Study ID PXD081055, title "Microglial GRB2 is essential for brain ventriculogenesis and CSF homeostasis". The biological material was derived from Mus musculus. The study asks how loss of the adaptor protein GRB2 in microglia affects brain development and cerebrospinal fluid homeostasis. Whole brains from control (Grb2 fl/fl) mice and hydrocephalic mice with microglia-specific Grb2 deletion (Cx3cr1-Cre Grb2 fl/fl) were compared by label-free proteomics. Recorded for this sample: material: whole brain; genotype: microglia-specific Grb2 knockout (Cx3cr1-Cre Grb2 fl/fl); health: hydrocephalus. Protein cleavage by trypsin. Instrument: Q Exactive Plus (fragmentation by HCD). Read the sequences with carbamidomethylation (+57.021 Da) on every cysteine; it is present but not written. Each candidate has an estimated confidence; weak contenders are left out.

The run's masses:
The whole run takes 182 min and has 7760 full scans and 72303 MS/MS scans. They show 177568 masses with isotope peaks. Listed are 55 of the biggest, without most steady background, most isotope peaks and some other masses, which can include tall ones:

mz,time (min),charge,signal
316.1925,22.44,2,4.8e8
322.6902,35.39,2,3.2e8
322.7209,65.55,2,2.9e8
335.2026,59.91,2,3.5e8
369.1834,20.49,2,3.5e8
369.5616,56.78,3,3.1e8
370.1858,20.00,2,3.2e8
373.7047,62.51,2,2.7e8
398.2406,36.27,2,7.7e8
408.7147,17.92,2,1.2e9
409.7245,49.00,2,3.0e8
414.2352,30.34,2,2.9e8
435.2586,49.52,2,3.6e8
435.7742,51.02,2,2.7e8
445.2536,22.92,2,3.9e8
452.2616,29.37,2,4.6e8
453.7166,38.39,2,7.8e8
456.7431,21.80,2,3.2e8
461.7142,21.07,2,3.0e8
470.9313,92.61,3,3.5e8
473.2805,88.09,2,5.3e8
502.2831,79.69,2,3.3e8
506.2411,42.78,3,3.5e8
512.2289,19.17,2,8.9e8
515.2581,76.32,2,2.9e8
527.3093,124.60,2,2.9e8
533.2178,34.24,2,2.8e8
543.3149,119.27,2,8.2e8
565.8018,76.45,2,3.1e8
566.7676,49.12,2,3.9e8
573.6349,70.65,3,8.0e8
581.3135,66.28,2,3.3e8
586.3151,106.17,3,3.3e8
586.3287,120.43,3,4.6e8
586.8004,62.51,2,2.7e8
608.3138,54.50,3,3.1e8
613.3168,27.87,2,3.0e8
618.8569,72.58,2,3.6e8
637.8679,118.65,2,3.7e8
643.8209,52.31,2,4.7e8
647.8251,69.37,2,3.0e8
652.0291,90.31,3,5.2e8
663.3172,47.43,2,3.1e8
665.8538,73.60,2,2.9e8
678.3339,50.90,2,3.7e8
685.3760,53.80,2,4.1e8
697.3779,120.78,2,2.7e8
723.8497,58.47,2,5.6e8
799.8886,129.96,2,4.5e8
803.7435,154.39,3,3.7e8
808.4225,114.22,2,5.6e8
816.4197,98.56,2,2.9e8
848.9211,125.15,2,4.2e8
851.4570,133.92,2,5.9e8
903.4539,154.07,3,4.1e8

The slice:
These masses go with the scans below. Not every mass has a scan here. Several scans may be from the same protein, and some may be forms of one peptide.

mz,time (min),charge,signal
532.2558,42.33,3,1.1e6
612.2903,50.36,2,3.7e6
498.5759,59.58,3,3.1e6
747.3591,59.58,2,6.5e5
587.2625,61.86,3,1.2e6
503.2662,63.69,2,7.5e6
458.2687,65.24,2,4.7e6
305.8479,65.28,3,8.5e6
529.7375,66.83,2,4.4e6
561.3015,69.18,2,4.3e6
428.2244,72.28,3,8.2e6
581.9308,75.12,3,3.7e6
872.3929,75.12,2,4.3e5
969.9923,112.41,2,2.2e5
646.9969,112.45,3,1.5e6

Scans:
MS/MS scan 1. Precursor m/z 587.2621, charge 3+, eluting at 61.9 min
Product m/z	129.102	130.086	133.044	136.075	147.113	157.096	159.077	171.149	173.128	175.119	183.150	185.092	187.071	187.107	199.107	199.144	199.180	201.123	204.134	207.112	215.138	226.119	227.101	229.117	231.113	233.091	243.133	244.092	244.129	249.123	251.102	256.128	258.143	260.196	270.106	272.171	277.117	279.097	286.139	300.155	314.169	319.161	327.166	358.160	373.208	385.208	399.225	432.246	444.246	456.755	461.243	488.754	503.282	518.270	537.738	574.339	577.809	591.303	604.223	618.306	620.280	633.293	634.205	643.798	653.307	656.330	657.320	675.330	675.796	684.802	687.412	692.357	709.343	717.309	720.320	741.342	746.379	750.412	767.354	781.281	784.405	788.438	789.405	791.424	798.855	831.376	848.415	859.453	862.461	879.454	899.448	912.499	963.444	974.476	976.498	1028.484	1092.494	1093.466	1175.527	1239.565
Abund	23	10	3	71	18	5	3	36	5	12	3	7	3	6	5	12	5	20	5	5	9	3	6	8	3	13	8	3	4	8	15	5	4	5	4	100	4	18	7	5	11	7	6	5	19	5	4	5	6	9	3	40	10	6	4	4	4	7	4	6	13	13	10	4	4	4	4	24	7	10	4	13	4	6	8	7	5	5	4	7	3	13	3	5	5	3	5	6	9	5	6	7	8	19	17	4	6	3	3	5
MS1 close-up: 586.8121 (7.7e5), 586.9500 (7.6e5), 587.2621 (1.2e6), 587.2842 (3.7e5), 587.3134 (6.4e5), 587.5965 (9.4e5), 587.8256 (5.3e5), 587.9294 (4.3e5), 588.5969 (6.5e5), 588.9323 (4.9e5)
Annotation:
147.113,y1
373.208,y3
187.107,y3++
444.246,y4
720.320,y6
848.415,y7
963.444,y8
1092.494,y9
1239.565,y10
620.280,y10++
684.802,y11++
741.342,y12++
798.855,y13++
279.097,b2
129.102,y1-H2O
130.086,y1-NH3
258.143,y2-H2O
899.448,y8-CH4SO
1028.484,y9-CH4SO
537.738,y9-H2O++
675.796,y11-H2O++
709.343,y12-CH4SO++
251.102,a2
358.160,internal-DIE
136.075,immonium Y
Likeliest peptide: YDIEFEDKEM[+15.9949]APEK (confidence 99%)
From: Neural cell adhesion molecule L1 (L1cam, P11627)

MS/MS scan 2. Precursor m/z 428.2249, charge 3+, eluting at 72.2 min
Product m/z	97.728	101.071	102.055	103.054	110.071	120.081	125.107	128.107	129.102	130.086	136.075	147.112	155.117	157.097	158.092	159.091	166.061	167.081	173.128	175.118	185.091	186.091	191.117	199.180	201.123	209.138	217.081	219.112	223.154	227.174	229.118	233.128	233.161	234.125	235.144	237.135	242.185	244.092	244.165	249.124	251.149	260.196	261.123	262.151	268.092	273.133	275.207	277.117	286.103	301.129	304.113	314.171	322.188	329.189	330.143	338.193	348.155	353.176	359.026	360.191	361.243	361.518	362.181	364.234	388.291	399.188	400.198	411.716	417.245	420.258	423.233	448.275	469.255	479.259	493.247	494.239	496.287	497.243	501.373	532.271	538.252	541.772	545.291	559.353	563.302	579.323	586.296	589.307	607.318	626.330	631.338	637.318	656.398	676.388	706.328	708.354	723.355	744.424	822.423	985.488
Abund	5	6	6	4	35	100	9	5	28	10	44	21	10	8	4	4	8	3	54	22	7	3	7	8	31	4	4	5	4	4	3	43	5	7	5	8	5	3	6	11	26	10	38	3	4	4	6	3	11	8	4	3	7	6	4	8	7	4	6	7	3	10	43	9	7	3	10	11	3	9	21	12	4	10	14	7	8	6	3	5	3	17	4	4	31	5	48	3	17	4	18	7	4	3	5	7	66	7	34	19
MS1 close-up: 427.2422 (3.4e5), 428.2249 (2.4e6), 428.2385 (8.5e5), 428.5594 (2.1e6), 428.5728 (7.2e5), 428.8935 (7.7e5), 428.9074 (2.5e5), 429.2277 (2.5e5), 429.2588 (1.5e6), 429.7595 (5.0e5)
Annotation:
175.118,y1
322.188,y2
423.233,y3
586.296,y4
723.355,y5
362.181,y5++
822.423,y6
411.716,y6++
985.488,y7
493.247,y7++
541.772,y8++
361.518,y8+++
201.123,b2
158.092,y1-NH3
706.328,y5-NH3
353.176,y5-H2O++
173.128,a2
157.097,internal-SP-CO
167.081,internal-SP-H2O
185.091,internal-SP
209.138,internal-VH-CO
233.128,internal-PY-CO
237.135,internal-VH
249.124,internal-TF
261.123,internal-PY
273.133,internal-HY-CO
301.129,internal-HY
330.143,internal-SPY-H2O
348.155,internal-SPY
360.191,internal-PYV
400.198,internal-YVH
110.071,immonium H
120.081,immonium F
136.075,immonium Y
Likeliest peptide: LSPYVHYTFR (confidence 99%)
From: Neural cell adhesion molecule L1 (L1cam, P11627)

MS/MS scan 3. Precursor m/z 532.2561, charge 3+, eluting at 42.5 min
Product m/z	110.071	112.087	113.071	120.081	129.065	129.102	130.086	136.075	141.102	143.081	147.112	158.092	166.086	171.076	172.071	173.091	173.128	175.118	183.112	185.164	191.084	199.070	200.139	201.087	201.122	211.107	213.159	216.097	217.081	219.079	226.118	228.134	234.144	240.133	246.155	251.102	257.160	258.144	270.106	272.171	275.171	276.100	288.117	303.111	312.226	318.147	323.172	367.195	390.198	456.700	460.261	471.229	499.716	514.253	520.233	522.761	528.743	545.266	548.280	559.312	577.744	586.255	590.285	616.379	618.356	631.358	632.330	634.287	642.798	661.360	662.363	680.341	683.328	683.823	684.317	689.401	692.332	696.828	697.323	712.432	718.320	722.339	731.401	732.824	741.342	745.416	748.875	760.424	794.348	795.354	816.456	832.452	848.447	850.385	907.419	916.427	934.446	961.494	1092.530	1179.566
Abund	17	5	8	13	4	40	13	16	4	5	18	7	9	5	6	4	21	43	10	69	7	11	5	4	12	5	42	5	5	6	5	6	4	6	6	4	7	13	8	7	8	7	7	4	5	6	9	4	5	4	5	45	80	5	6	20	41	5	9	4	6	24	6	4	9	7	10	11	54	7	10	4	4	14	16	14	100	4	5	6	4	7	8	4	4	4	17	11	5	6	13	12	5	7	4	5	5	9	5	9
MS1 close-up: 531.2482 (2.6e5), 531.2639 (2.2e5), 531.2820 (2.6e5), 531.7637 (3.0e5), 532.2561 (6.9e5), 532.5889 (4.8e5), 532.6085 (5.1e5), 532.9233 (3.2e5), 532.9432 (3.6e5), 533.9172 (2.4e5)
Annotation:
147.112,y1
275.171,y2
390.198,y3
632.330,y5
731.401,y6
832.452,y7
961.494,y8
1092.530,y9
1179.566,y10
590.285,y10++
684.317,y12++
741.342,y13++
228.134,b2
129.102,y1-H2O
130.086,y1-NH3
258.144,y2-NH3
732.824,y13-NH3++
211.107,b2-NH3
200.139,a2
257.160,a3
Likeliest peptide: INGMSMETVNKDQK (confidence 90%)
From: Neural cell adhesion molecule L1 (L1cam, P11627)

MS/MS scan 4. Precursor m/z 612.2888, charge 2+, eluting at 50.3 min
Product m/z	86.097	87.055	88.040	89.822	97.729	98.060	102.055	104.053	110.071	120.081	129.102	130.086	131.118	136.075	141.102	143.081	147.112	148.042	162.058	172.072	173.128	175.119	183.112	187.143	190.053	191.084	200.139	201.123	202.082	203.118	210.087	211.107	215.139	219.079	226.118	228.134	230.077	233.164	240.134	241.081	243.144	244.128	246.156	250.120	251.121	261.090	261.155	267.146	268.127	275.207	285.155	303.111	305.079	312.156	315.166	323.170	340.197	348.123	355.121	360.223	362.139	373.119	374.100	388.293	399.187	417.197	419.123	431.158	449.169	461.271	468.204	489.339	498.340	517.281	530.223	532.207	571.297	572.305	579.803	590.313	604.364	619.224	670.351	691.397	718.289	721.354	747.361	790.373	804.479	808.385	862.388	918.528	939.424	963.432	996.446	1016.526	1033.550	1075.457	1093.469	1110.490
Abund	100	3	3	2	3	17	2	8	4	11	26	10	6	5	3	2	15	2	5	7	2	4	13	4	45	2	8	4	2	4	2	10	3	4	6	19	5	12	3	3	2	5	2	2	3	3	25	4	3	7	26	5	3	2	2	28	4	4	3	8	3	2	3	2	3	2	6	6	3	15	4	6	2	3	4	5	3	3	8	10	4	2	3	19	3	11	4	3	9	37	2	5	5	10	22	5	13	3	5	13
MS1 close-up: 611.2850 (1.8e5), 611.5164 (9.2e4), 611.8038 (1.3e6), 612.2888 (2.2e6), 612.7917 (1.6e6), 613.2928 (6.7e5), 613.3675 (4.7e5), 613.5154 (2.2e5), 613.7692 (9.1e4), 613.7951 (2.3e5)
Against scan 3, this peptide measures about 371.18 Da lighter. The peaks in common include scan 3's b2 and y1. Shifted by that mass: that scan's y6 to 360.223 (y3 here), y7 to 461.271 (y4 here), y8 to 590.313 (y5 here), y9 to 721.354 (y6 here), y10 to 808.385 (y7 here).
Annotation:
147.112,y1
261.155,y2
360.223,y3
461.271,y4
590.313,y5
721.354,y6
808.385,y7
939.424,y8
996.446,y9
1110.490,y10
228.134,b2
285.155,b3
963.432,b9
129.102,y1-H2O
130.086,y1-NH3
243.144,y2-H2O
244.128,y2-NH3
572.305,y5-H2O
790.373,y7-H2O
1093.469,y10-NH3
211.107,b2-NH3
267.146,b3-H2O
268.127,b3-NH3
200.139,a2
172.072,internal-NG
173.128,internal-TV-CO
183.112,internal-TV-H2O
191.084,internal-MS-CO
201.123,internal-TV
219.079,internal-MS
261.090,internal-ME
303.111,internal-NGM
315.166,internal-TVN
348.123,internal-SME
362.139,internal-MET
449.169,internal-SMET
86.097,immonium L/I
87.055,immonium N
102.055,immonium E
104.053,immonium M
Likeliest peptide: INGMSMETVNK (confidence 99%)
From: Neural cell adhesion molecule L1 (L1cam, P11627)

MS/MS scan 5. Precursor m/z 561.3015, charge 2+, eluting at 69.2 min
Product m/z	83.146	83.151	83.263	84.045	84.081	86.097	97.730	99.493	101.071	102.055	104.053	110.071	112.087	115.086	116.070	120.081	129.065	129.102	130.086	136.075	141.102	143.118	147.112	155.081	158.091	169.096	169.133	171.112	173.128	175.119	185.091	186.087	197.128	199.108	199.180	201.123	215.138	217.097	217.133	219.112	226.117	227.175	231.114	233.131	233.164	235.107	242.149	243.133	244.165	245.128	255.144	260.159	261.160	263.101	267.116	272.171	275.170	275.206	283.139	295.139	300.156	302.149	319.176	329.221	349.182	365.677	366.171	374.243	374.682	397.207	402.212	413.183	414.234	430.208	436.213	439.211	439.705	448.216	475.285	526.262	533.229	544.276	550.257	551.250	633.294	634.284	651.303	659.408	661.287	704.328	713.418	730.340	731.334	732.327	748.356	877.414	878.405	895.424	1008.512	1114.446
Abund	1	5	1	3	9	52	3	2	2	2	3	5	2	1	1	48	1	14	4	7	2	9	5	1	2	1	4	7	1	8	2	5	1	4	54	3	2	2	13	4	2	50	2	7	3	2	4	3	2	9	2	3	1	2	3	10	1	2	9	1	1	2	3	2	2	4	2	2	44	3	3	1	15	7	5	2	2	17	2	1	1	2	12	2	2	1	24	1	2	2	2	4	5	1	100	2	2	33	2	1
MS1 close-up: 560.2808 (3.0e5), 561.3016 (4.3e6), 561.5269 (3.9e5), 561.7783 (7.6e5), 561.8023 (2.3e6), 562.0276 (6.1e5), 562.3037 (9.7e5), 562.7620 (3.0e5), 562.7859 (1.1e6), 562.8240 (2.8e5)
Annotation:
175.119,y1
349.182,y3
436.213,y4
550.257,y5
651.303,y6
748.356,y7
374.682,y7++
895.424,y8
448.216,y8++
1008.512,y9
227.175,b2
374.243,b3
158.091,y1-NH3
533.229,y5-NH3
267.116,y5-NH3++
633.294,y6-H2O
730.340,y7-H2O
731.334,y7-NH3
365.677,y7-H2O++
366.171,y7-NH3++
877.414,y8-H2O
878.405,y8-NH3
439.211,y8-H2O++
439.705,y8-NH3++
199.180,a2
171.112,internal-PT-CO
199.108,internal-PT
217.133,internal-FP-CO
233.164,internal-LF-CO
245.128,internal-FP
261.160,internal-LF
86.097,immonium L/I
112.087,immonium R-NH3
120.081,immonium F
Likeliest peptide: LLFPTNSSSR (confidence 99%)
From: Neural cell adhesion molecule L1 (L1cam, P11627)

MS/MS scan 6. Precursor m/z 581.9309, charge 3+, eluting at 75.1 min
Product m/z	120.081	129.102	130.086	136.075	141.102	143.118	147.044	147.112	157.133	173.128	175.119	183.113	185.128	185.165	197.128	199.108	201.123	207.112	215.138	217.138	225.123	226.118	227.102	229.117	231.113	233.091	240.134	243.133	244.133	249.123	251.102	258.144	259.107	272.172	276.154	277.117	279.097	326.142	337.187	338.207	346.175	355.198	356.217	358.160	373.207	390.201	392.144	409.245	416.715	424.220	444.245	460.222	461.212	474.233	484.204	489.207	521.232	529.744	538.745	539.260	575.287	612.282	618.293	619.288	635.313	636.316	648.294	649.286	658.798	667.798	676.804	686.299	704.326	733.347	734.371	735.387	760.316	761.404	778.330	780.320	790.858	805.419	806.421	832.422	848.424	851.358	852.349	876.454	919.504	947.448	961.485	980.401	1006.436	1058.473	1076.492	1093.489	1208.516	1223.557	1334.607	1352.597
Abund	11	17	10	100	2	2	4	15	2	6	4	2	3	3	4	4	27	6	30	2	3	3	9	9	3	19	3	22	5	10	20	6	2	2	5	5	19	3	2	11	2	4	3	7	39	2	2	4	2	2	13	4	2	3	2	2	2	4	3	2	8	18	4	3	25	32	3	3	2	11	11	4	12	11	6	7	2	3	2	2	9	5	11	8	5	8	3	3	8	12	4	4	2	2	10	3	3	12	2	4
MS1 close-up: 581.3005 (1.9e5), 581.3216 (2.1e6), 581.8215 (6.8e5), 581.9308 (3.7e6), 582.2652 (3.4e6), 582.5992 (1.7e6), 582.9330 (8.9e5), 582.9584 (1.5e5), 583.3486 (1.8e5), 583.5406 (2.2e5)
Compared with scan 1, this peptide measures about 15.99 Da lighter. The peaks in common include that scan's b2, y1, y3 and y4. Moved by the same mass: scan 1's y6 to 704.326, y7 to 832.422, y8 to 947.448, y9 to 1076.492, y10 to 1223.557.
Annotation:
147.112,y1
276.154,y2
373.207,y3
444.245,y4
575.287,y5
704.326,y6
832.422,y7
416.715,y7++
947.448,y8
474.233,y8++
1076.492,y9
538.745,y9++
1223.557,y10
612.282,y10++
1352.597,y11
676.804,y11++
733.347,y12++
790.858,y13++
279.097,b2
129.102,y1-H2O
130.086,y1-NH3
258.144,y2-H2O
355.198,y3-H2O
1058.473,y9-H2O
529.744,y9-H2O++
667.798,y11-H2O++
251.102,a2
199.108,internal-PE-CO
201.123,internal-DI-CO
227.102,internal-PE
229.117,internal-DI
249.123,internal-EF-CO
259.107,internal-EF-H2O
277.117,internal-EF
358.160,internal-DIE
390.201,internal-IEF
392.144,internal-FED
460.222,internal-KEMA
120.081,immonium F
136.075,immonium Y
Likeliest peptide: YDIEFEDKEMAPEK (confidence 99%)
From: Neural cell adhesion molecule L1 (L1cam, P11627)
Probably mixed in: ELLAVPNNYK, 2+, precursor 580.82. Ions: b2 243.133, b3 356.217, y3 424.220, y5 635.313, y7 805.419

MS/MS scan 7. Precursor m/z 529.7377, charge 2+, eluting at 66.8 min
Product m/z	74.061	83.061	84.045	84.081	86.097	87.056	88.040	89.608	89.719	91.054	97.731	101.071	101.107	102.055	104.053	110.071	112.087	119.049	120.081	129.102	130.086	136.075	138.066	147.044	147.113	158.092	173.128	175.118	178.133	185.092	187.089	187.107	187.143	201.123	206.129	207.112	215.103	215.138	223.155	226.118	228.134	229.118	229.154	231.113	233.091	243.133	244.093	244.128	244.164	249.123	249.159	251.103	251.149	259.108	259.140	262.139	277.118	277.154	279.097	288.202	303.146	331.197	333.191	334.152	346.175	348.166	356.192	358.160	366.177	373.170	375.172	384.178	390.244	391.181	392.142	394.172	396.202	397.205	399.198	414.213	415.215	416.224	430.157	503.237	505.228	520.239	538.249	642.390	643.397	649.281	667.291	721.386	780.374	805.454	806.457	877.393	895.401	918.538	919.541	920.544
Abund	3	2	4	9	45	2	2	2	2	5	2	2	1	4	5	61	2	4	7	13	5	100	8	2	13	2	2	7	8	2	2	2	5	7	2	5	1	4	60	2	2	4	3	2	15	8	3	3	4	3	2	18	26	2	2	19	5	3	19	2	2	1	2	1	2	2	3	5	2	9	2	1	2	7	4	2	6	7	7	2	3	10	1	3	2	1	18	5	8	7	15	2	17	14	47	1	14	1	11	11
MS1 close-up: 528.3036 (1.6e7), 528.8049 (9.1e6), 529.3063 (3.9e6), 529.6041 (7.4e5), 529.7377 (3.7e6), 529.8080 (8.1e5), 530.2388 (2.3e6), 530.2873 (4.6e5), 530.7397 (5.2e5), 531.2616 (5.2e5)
Relative to scan 6, the neutral mass is about 685.31 Da lighter. The peaks in common include that scan's b2 and y1. Shifted by that mass, divided by the ion's charge: that scan's y8 to 262.139 (y2 here), y9 to 391.181 (y3 here), y10 to 538.249 (y4 here), y11 to 667.291 (y5 here), y11++ to 334.152 (y5++ here).
Annotation:
147.113,y1
262.139,y2
391.181,y3
538.249,y4
667.291,y5
334.152,y5++
780.374,y6
895.401,y7
279.097,b2
129.102,y1-H2O
130.086,y1-NH3
244.128,y2-H2O
373.170,y3-H2O
520.239,y4-H2O
649.281,y5-H2O
877.393,y7-H2O
251.103,a2
358.160,internal-DIE
392.142,internal-FED
505.228,internal-DIEF
84.045,immonium E-H2O
84.081,immonium K-NH3
86.097,immonium L/I
88.040,immonium D
101.107,immonium K
102.055,immonium E
120.081,immonium F
136.075,immonium Y
Likeliest peptide: YDIEFEDK (confidence 99%)
From: Neural cell adhesion molecule L1 (L1cam, P11627)
Probably mixed in: HIYLLPSGR, 2+, precursor 528.30. Ions: y1 175.118, b2 251.149, b3 414.213, y4 416.224, y6 642.390, y7 805.454, y8 918.538

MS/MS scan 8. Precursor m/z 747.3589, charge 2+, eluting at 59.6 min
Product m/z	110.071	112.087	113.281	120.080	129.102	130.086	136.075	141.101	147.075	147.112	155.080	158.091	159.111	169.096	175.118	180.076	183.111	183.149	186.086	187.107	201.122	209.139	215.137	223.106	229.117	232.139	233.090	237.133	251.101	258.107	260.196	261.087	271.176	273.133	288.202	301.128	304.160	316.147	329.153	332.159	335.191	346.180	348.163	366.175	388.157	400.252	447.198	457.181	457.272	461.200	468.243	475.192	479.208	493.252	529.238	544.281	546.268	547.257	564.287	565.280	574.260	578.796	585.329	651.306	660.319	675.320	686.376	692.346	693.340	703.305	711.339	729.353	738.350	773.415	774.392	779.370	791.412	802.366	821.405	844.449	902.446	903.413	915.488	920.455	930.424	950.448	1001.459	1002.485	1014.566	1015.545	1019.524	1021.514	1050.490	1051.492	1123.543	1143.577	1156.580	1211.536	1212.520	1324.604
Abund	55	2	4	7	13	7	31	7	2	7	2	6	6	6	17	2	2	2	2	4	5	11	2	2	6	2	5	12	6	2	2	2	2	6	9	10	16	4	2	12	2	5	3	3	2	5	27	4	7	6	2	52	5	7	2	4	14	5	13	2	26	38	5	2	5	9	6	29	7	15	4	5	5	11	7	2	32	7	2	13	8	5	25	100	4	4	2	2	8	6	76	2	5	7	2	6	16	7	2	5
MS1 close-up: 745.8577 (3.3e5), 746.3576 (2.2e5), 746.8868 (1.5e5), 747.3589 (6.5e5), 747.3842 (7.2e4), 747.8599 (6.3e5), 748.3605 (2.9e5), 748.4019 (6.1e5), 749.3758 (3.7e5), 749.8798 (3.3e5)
Annotation:
175.118,y1
232.139,y2
346.180,y3
493.252,y4
564.287,y5
692.346,y6
791.412,y7
920.455,y8
1019.524,y9
1156.580,y10
578.796,y10++
660.319,y11++
475.192,b4
574.260,b5
703.305,b6
802.366,b7
930.424,b8
1001.459,b9
158.091,y1-NH3
329.153,y3-NH3
547.257,y5-NH3
675.320,y6-NH3
774.392,y7-NH3
902.446,y8-H2O
457.181,b4-H2O
147.075,a2
447.198,a4
546.268,a5
738.350,parent-H2O++
201.122,internal-VE-CO
209.139,internal-HV-CO
223.106,internal-SY-CO
229.117,internal-VE
233.090,internal-SY-H2O
237.133,internal-HV
251.101,internal-SY
273.133,internal-YH-CO
301.128,internal-YH
348.163,internal-HVE-H2O
366.175,internal-HVE
388.157,internal-SYH
529.238,internal-YHVE
110.071,immonium H
112.087,immonium R-NH3
120.080,immonium F
136.075,immonium Y
Likeliest peptide: SSYHVEVQAFNGR (confidence 99%)
From: Neural cell adhesion molecule L1 (L1cam, P11627)

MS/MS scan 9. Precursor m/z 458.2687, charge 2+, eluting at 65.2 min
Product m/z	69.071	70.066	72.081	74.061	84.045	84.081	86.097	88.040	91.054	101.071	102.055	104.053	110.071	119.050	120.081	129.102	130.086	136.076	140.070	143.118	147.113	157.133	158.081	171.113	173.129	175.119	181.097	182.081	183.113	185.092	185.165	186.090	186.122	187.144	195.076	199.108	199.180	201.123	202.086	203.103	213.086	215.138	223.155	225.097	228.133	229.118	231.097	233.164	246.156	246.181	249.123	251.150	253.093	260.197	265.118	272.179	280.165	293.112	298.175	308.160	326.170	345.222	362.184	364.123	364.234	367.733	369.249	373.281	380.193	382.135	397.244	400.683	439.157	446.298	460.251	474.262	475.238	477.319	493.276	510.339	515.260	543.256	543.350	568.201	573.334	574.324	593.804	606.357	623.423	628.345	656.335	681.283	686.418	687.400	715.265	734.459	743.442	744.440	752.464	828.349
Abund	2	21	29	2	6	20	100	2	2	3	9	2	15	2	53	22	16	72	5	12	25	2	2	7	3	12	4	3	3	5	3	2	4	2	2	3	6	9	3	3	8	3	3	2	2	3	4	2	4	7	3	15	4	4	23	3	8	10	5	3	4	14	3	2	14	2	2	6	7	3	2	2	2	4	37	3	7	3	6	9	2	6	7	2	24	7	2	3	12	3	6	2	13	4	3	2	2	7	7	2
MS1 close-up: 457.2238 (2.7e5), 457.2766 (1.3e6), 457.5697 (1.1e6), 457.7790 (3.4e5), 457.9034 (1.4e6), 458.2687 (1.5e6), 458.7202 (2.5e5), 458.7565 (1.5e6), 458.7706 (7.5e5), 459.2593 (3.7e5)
Annotation:
147.113,y1
260.197,y2
373.281,y3
510.339,y4
623.423,y5
752.464,y6
293.112,b2
543.256,b4
656.335,b5
129.102,y1-H2O
130.086,y1-NH3
734.459,y6-H2O
367.733,y6-H2O++
265.118,a2
515.260,a4
628.345,a5
362.184,internal-EIH-H2O
364.234,internal-IHL
380.193,internal-EIH
477.319,internal-IHLI
493.276,internal-EIHL
84.045,immonium E-H2O
84.081,immonium K-NH3
86.097,immonium L/I
102.055,immonium E
110.071,immonium H
136.076,immonium Y
Likeliest peptide: YEIHLIK (confidence 99%)
From: Neural cell adhesion molecule L1 (L1cam, P11627)
Probably mixed in: ETLIDVAR, 2+, precursor 458.76. Ions: y1 175.119, b2 231.097, y2 246.156, y3 345.222, y4 460.251, y5 573.334, y6 686.418

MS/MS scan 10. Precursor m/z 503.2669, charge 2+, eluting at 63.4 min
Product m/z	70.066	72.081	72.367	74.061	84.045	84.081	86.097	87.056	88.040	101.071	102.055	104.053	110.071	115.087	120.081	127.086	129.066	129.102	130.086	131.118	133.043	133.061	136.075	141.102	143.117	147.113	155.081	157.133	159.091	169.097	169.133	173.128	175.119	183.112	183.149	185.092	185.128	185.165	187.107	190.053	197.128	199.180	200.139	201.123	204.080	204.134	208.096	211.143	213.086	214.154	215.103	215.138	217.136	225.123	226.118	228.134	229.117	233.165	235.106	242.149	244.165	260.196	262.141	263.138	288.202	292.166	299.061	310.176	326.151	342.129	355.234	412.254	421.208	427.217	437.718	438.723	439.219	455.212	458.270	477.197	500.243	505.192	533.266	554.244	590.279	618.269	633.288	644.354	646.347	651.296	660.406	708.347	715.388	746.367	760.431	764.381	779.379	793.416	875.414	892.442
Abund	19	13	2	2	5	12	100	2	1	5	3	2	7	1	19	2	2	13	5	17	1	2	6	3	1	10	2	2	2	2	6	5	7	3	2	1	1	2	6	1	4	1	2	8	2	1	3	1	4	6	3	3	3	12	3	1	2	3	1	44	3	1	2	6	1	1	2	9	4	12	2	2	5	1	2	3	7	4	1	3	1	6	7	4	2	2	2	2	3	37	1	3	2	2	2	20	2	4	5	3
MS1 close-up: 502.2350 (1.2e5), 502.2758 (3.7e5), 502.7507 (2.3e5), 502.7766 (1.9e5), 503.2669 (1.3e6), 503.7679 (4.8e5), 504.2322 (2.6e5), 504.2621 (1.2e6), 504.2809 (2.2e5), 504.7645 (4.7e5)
Annotation:
147.113,y1
310.176,y2
439.219,y3
554.244,y4
651.296,y5
326.151,y5++
764.381,y6
892.442,y7
242.149,b2
355.234,b3
129.102,y1-H2O
130.086,y1-NH3
292.166,y2-H2O
421.208,y3-H2O
633.288,y5-H2O
746.367,y6-H2O
875.414,y7-NH3
437.718,y7-H2O++
225.123,b2-NH3
214.154,a2
183.149,internal-IP-CO
185.092,internal-PD-CO
211.143,internal-IP
213.086,internal-PD
342.129,internal-PDE
455.212,internal-IPDE
505.192,internal-PDEY
70.066,immonium P
84.045,immonium E-H2O
84.081,immonium K-NH3
86.097,immonium L/I
88.040,immonium D
101.071,immonium Q
102.055,immonium E
136.075,immonium Y
Likeliest peptide: IQIPDEYK (confidence 99%)
From: Neural cell adhesion molecule L1 (L1cam, P11627)

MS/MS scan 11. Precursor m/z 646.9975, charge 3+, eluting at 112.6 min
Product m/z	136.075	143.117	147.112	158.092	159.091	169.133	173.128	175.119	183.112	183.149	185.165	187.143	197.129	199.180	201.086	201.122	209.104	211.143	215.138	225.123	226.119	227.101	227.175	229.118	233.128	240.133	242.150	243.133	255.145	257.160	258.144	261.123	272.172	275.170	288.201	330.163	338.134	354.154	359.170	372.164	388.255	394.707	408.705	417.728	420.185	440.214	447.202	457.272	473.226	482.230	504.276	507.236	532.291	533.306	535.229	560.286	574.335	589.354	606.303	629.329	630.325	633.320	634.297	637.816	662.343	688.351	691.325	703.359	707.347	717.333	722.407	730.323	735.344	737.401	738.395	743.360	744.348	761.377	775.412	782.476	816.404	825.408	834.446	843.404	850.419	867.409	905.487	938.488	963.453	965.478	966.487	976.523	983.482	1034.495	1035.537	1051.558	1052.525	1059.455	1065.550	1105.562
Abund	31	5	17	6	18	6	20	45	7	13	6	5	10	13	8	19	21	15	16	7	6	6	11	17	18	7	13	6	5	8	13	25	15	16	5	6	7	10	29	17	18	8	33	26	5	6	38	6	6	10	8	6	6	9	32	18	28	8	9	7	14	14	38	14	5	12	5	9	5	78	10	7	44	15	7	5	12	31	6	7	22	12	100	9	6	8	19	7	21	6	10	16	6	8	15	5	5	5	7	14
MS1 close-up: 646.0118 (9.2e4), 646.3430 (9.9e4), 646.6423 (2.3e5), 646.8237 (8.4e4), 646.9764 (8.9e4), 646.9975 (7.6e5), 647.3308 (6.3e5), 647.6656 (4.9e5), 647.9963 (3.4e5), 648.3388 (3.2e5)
Annotation:
147.112,y1
275.170,y2
388.255,y3
574.335,y4
737.401,y5
834.446,y6
417.728,y6++
905.487,y7
976.523,y8
1105.562,y9
209.104,b2
372.164,b3
535.229,b4
634.297,b5
735.344,b6
963.453,b8
482.230,b8++
1034.495,b9
257.160,y2-H2O
258.144,y2-NH3
775.412,y13-H2O++
354.154,b3-H2O
717.333,b6-H2O
359.170,b6-H2O++
816.404,b7-H2O
408.705,b7-H2O++
473.226,b8-H2O++
507.236,a4
606.303,a5
707.347,a6
173.128,internal-VT-CO
183.112,internal-VT-H2O
201.086,internal-EA
201.122,internal-VT
229.118,internal-VE
233.128,internal-PY-CO
240.133,internal-AAP
242.150,internal-LQ
261.123,internal-PY
330.163,internal-TVE
447.202,internal-PYW
560.286,internal-PYWL
136.075,immonium Y
159.091,immonium W
Likeliest peptide: HAYYVTVEAAPYWLQK (confidence 99%)
From: Neural cell adhesion molecule L1 (L1cam, P11627)

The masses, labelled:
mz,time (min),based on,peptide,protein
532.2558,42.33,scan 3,INGMSMETVNKDQK,L1cam
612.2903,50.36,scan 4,INGMSMETVNK,L1cam
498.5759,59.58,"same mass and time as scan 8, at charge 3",SSYHVEVQAFNGR,L1cam
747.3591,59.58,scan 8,SSYHVEVQAFNGR,L1cam
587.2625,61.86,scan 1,YDIEFEDKEM[+15.9949]APEK,L1cam
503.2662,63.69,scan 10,IQIPDEYK,L1cam
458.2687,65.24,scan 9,YEIHLIK,L1cam
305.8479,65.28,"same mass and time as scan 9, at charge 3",YEIHLIK,L1cam
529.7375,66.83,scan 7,YDIEFEDK,L1cam
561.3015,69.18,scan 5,LLFPTNSSSR,L1cam
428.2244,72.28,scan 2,LSPYVHYTFR,L1cam
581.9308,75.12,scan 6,YDIEFEDKEMAPEK,L1cam
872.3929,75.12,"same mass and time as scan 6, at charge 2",YDIEFEDKEMAPEK,L1cam
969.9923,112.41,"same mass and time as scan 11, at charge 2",HAYYVTVEAAPYWLQK,L1cam
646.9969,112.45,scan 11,HAYYVTVEAAPYWLQK,L1cam

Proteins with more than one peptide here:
- Scans 1, 2, 3, 4, 5, 6, 7, 8, 9, 10 and 11: 10 peptides of Neural cell adhesion molecule L1 (L1cam, P11627). These scans cover residues 20-27, 241-250, 322-337, 367-380, 647-660, 678-687, 888-900 and 1088-1094 of its 1260 residues.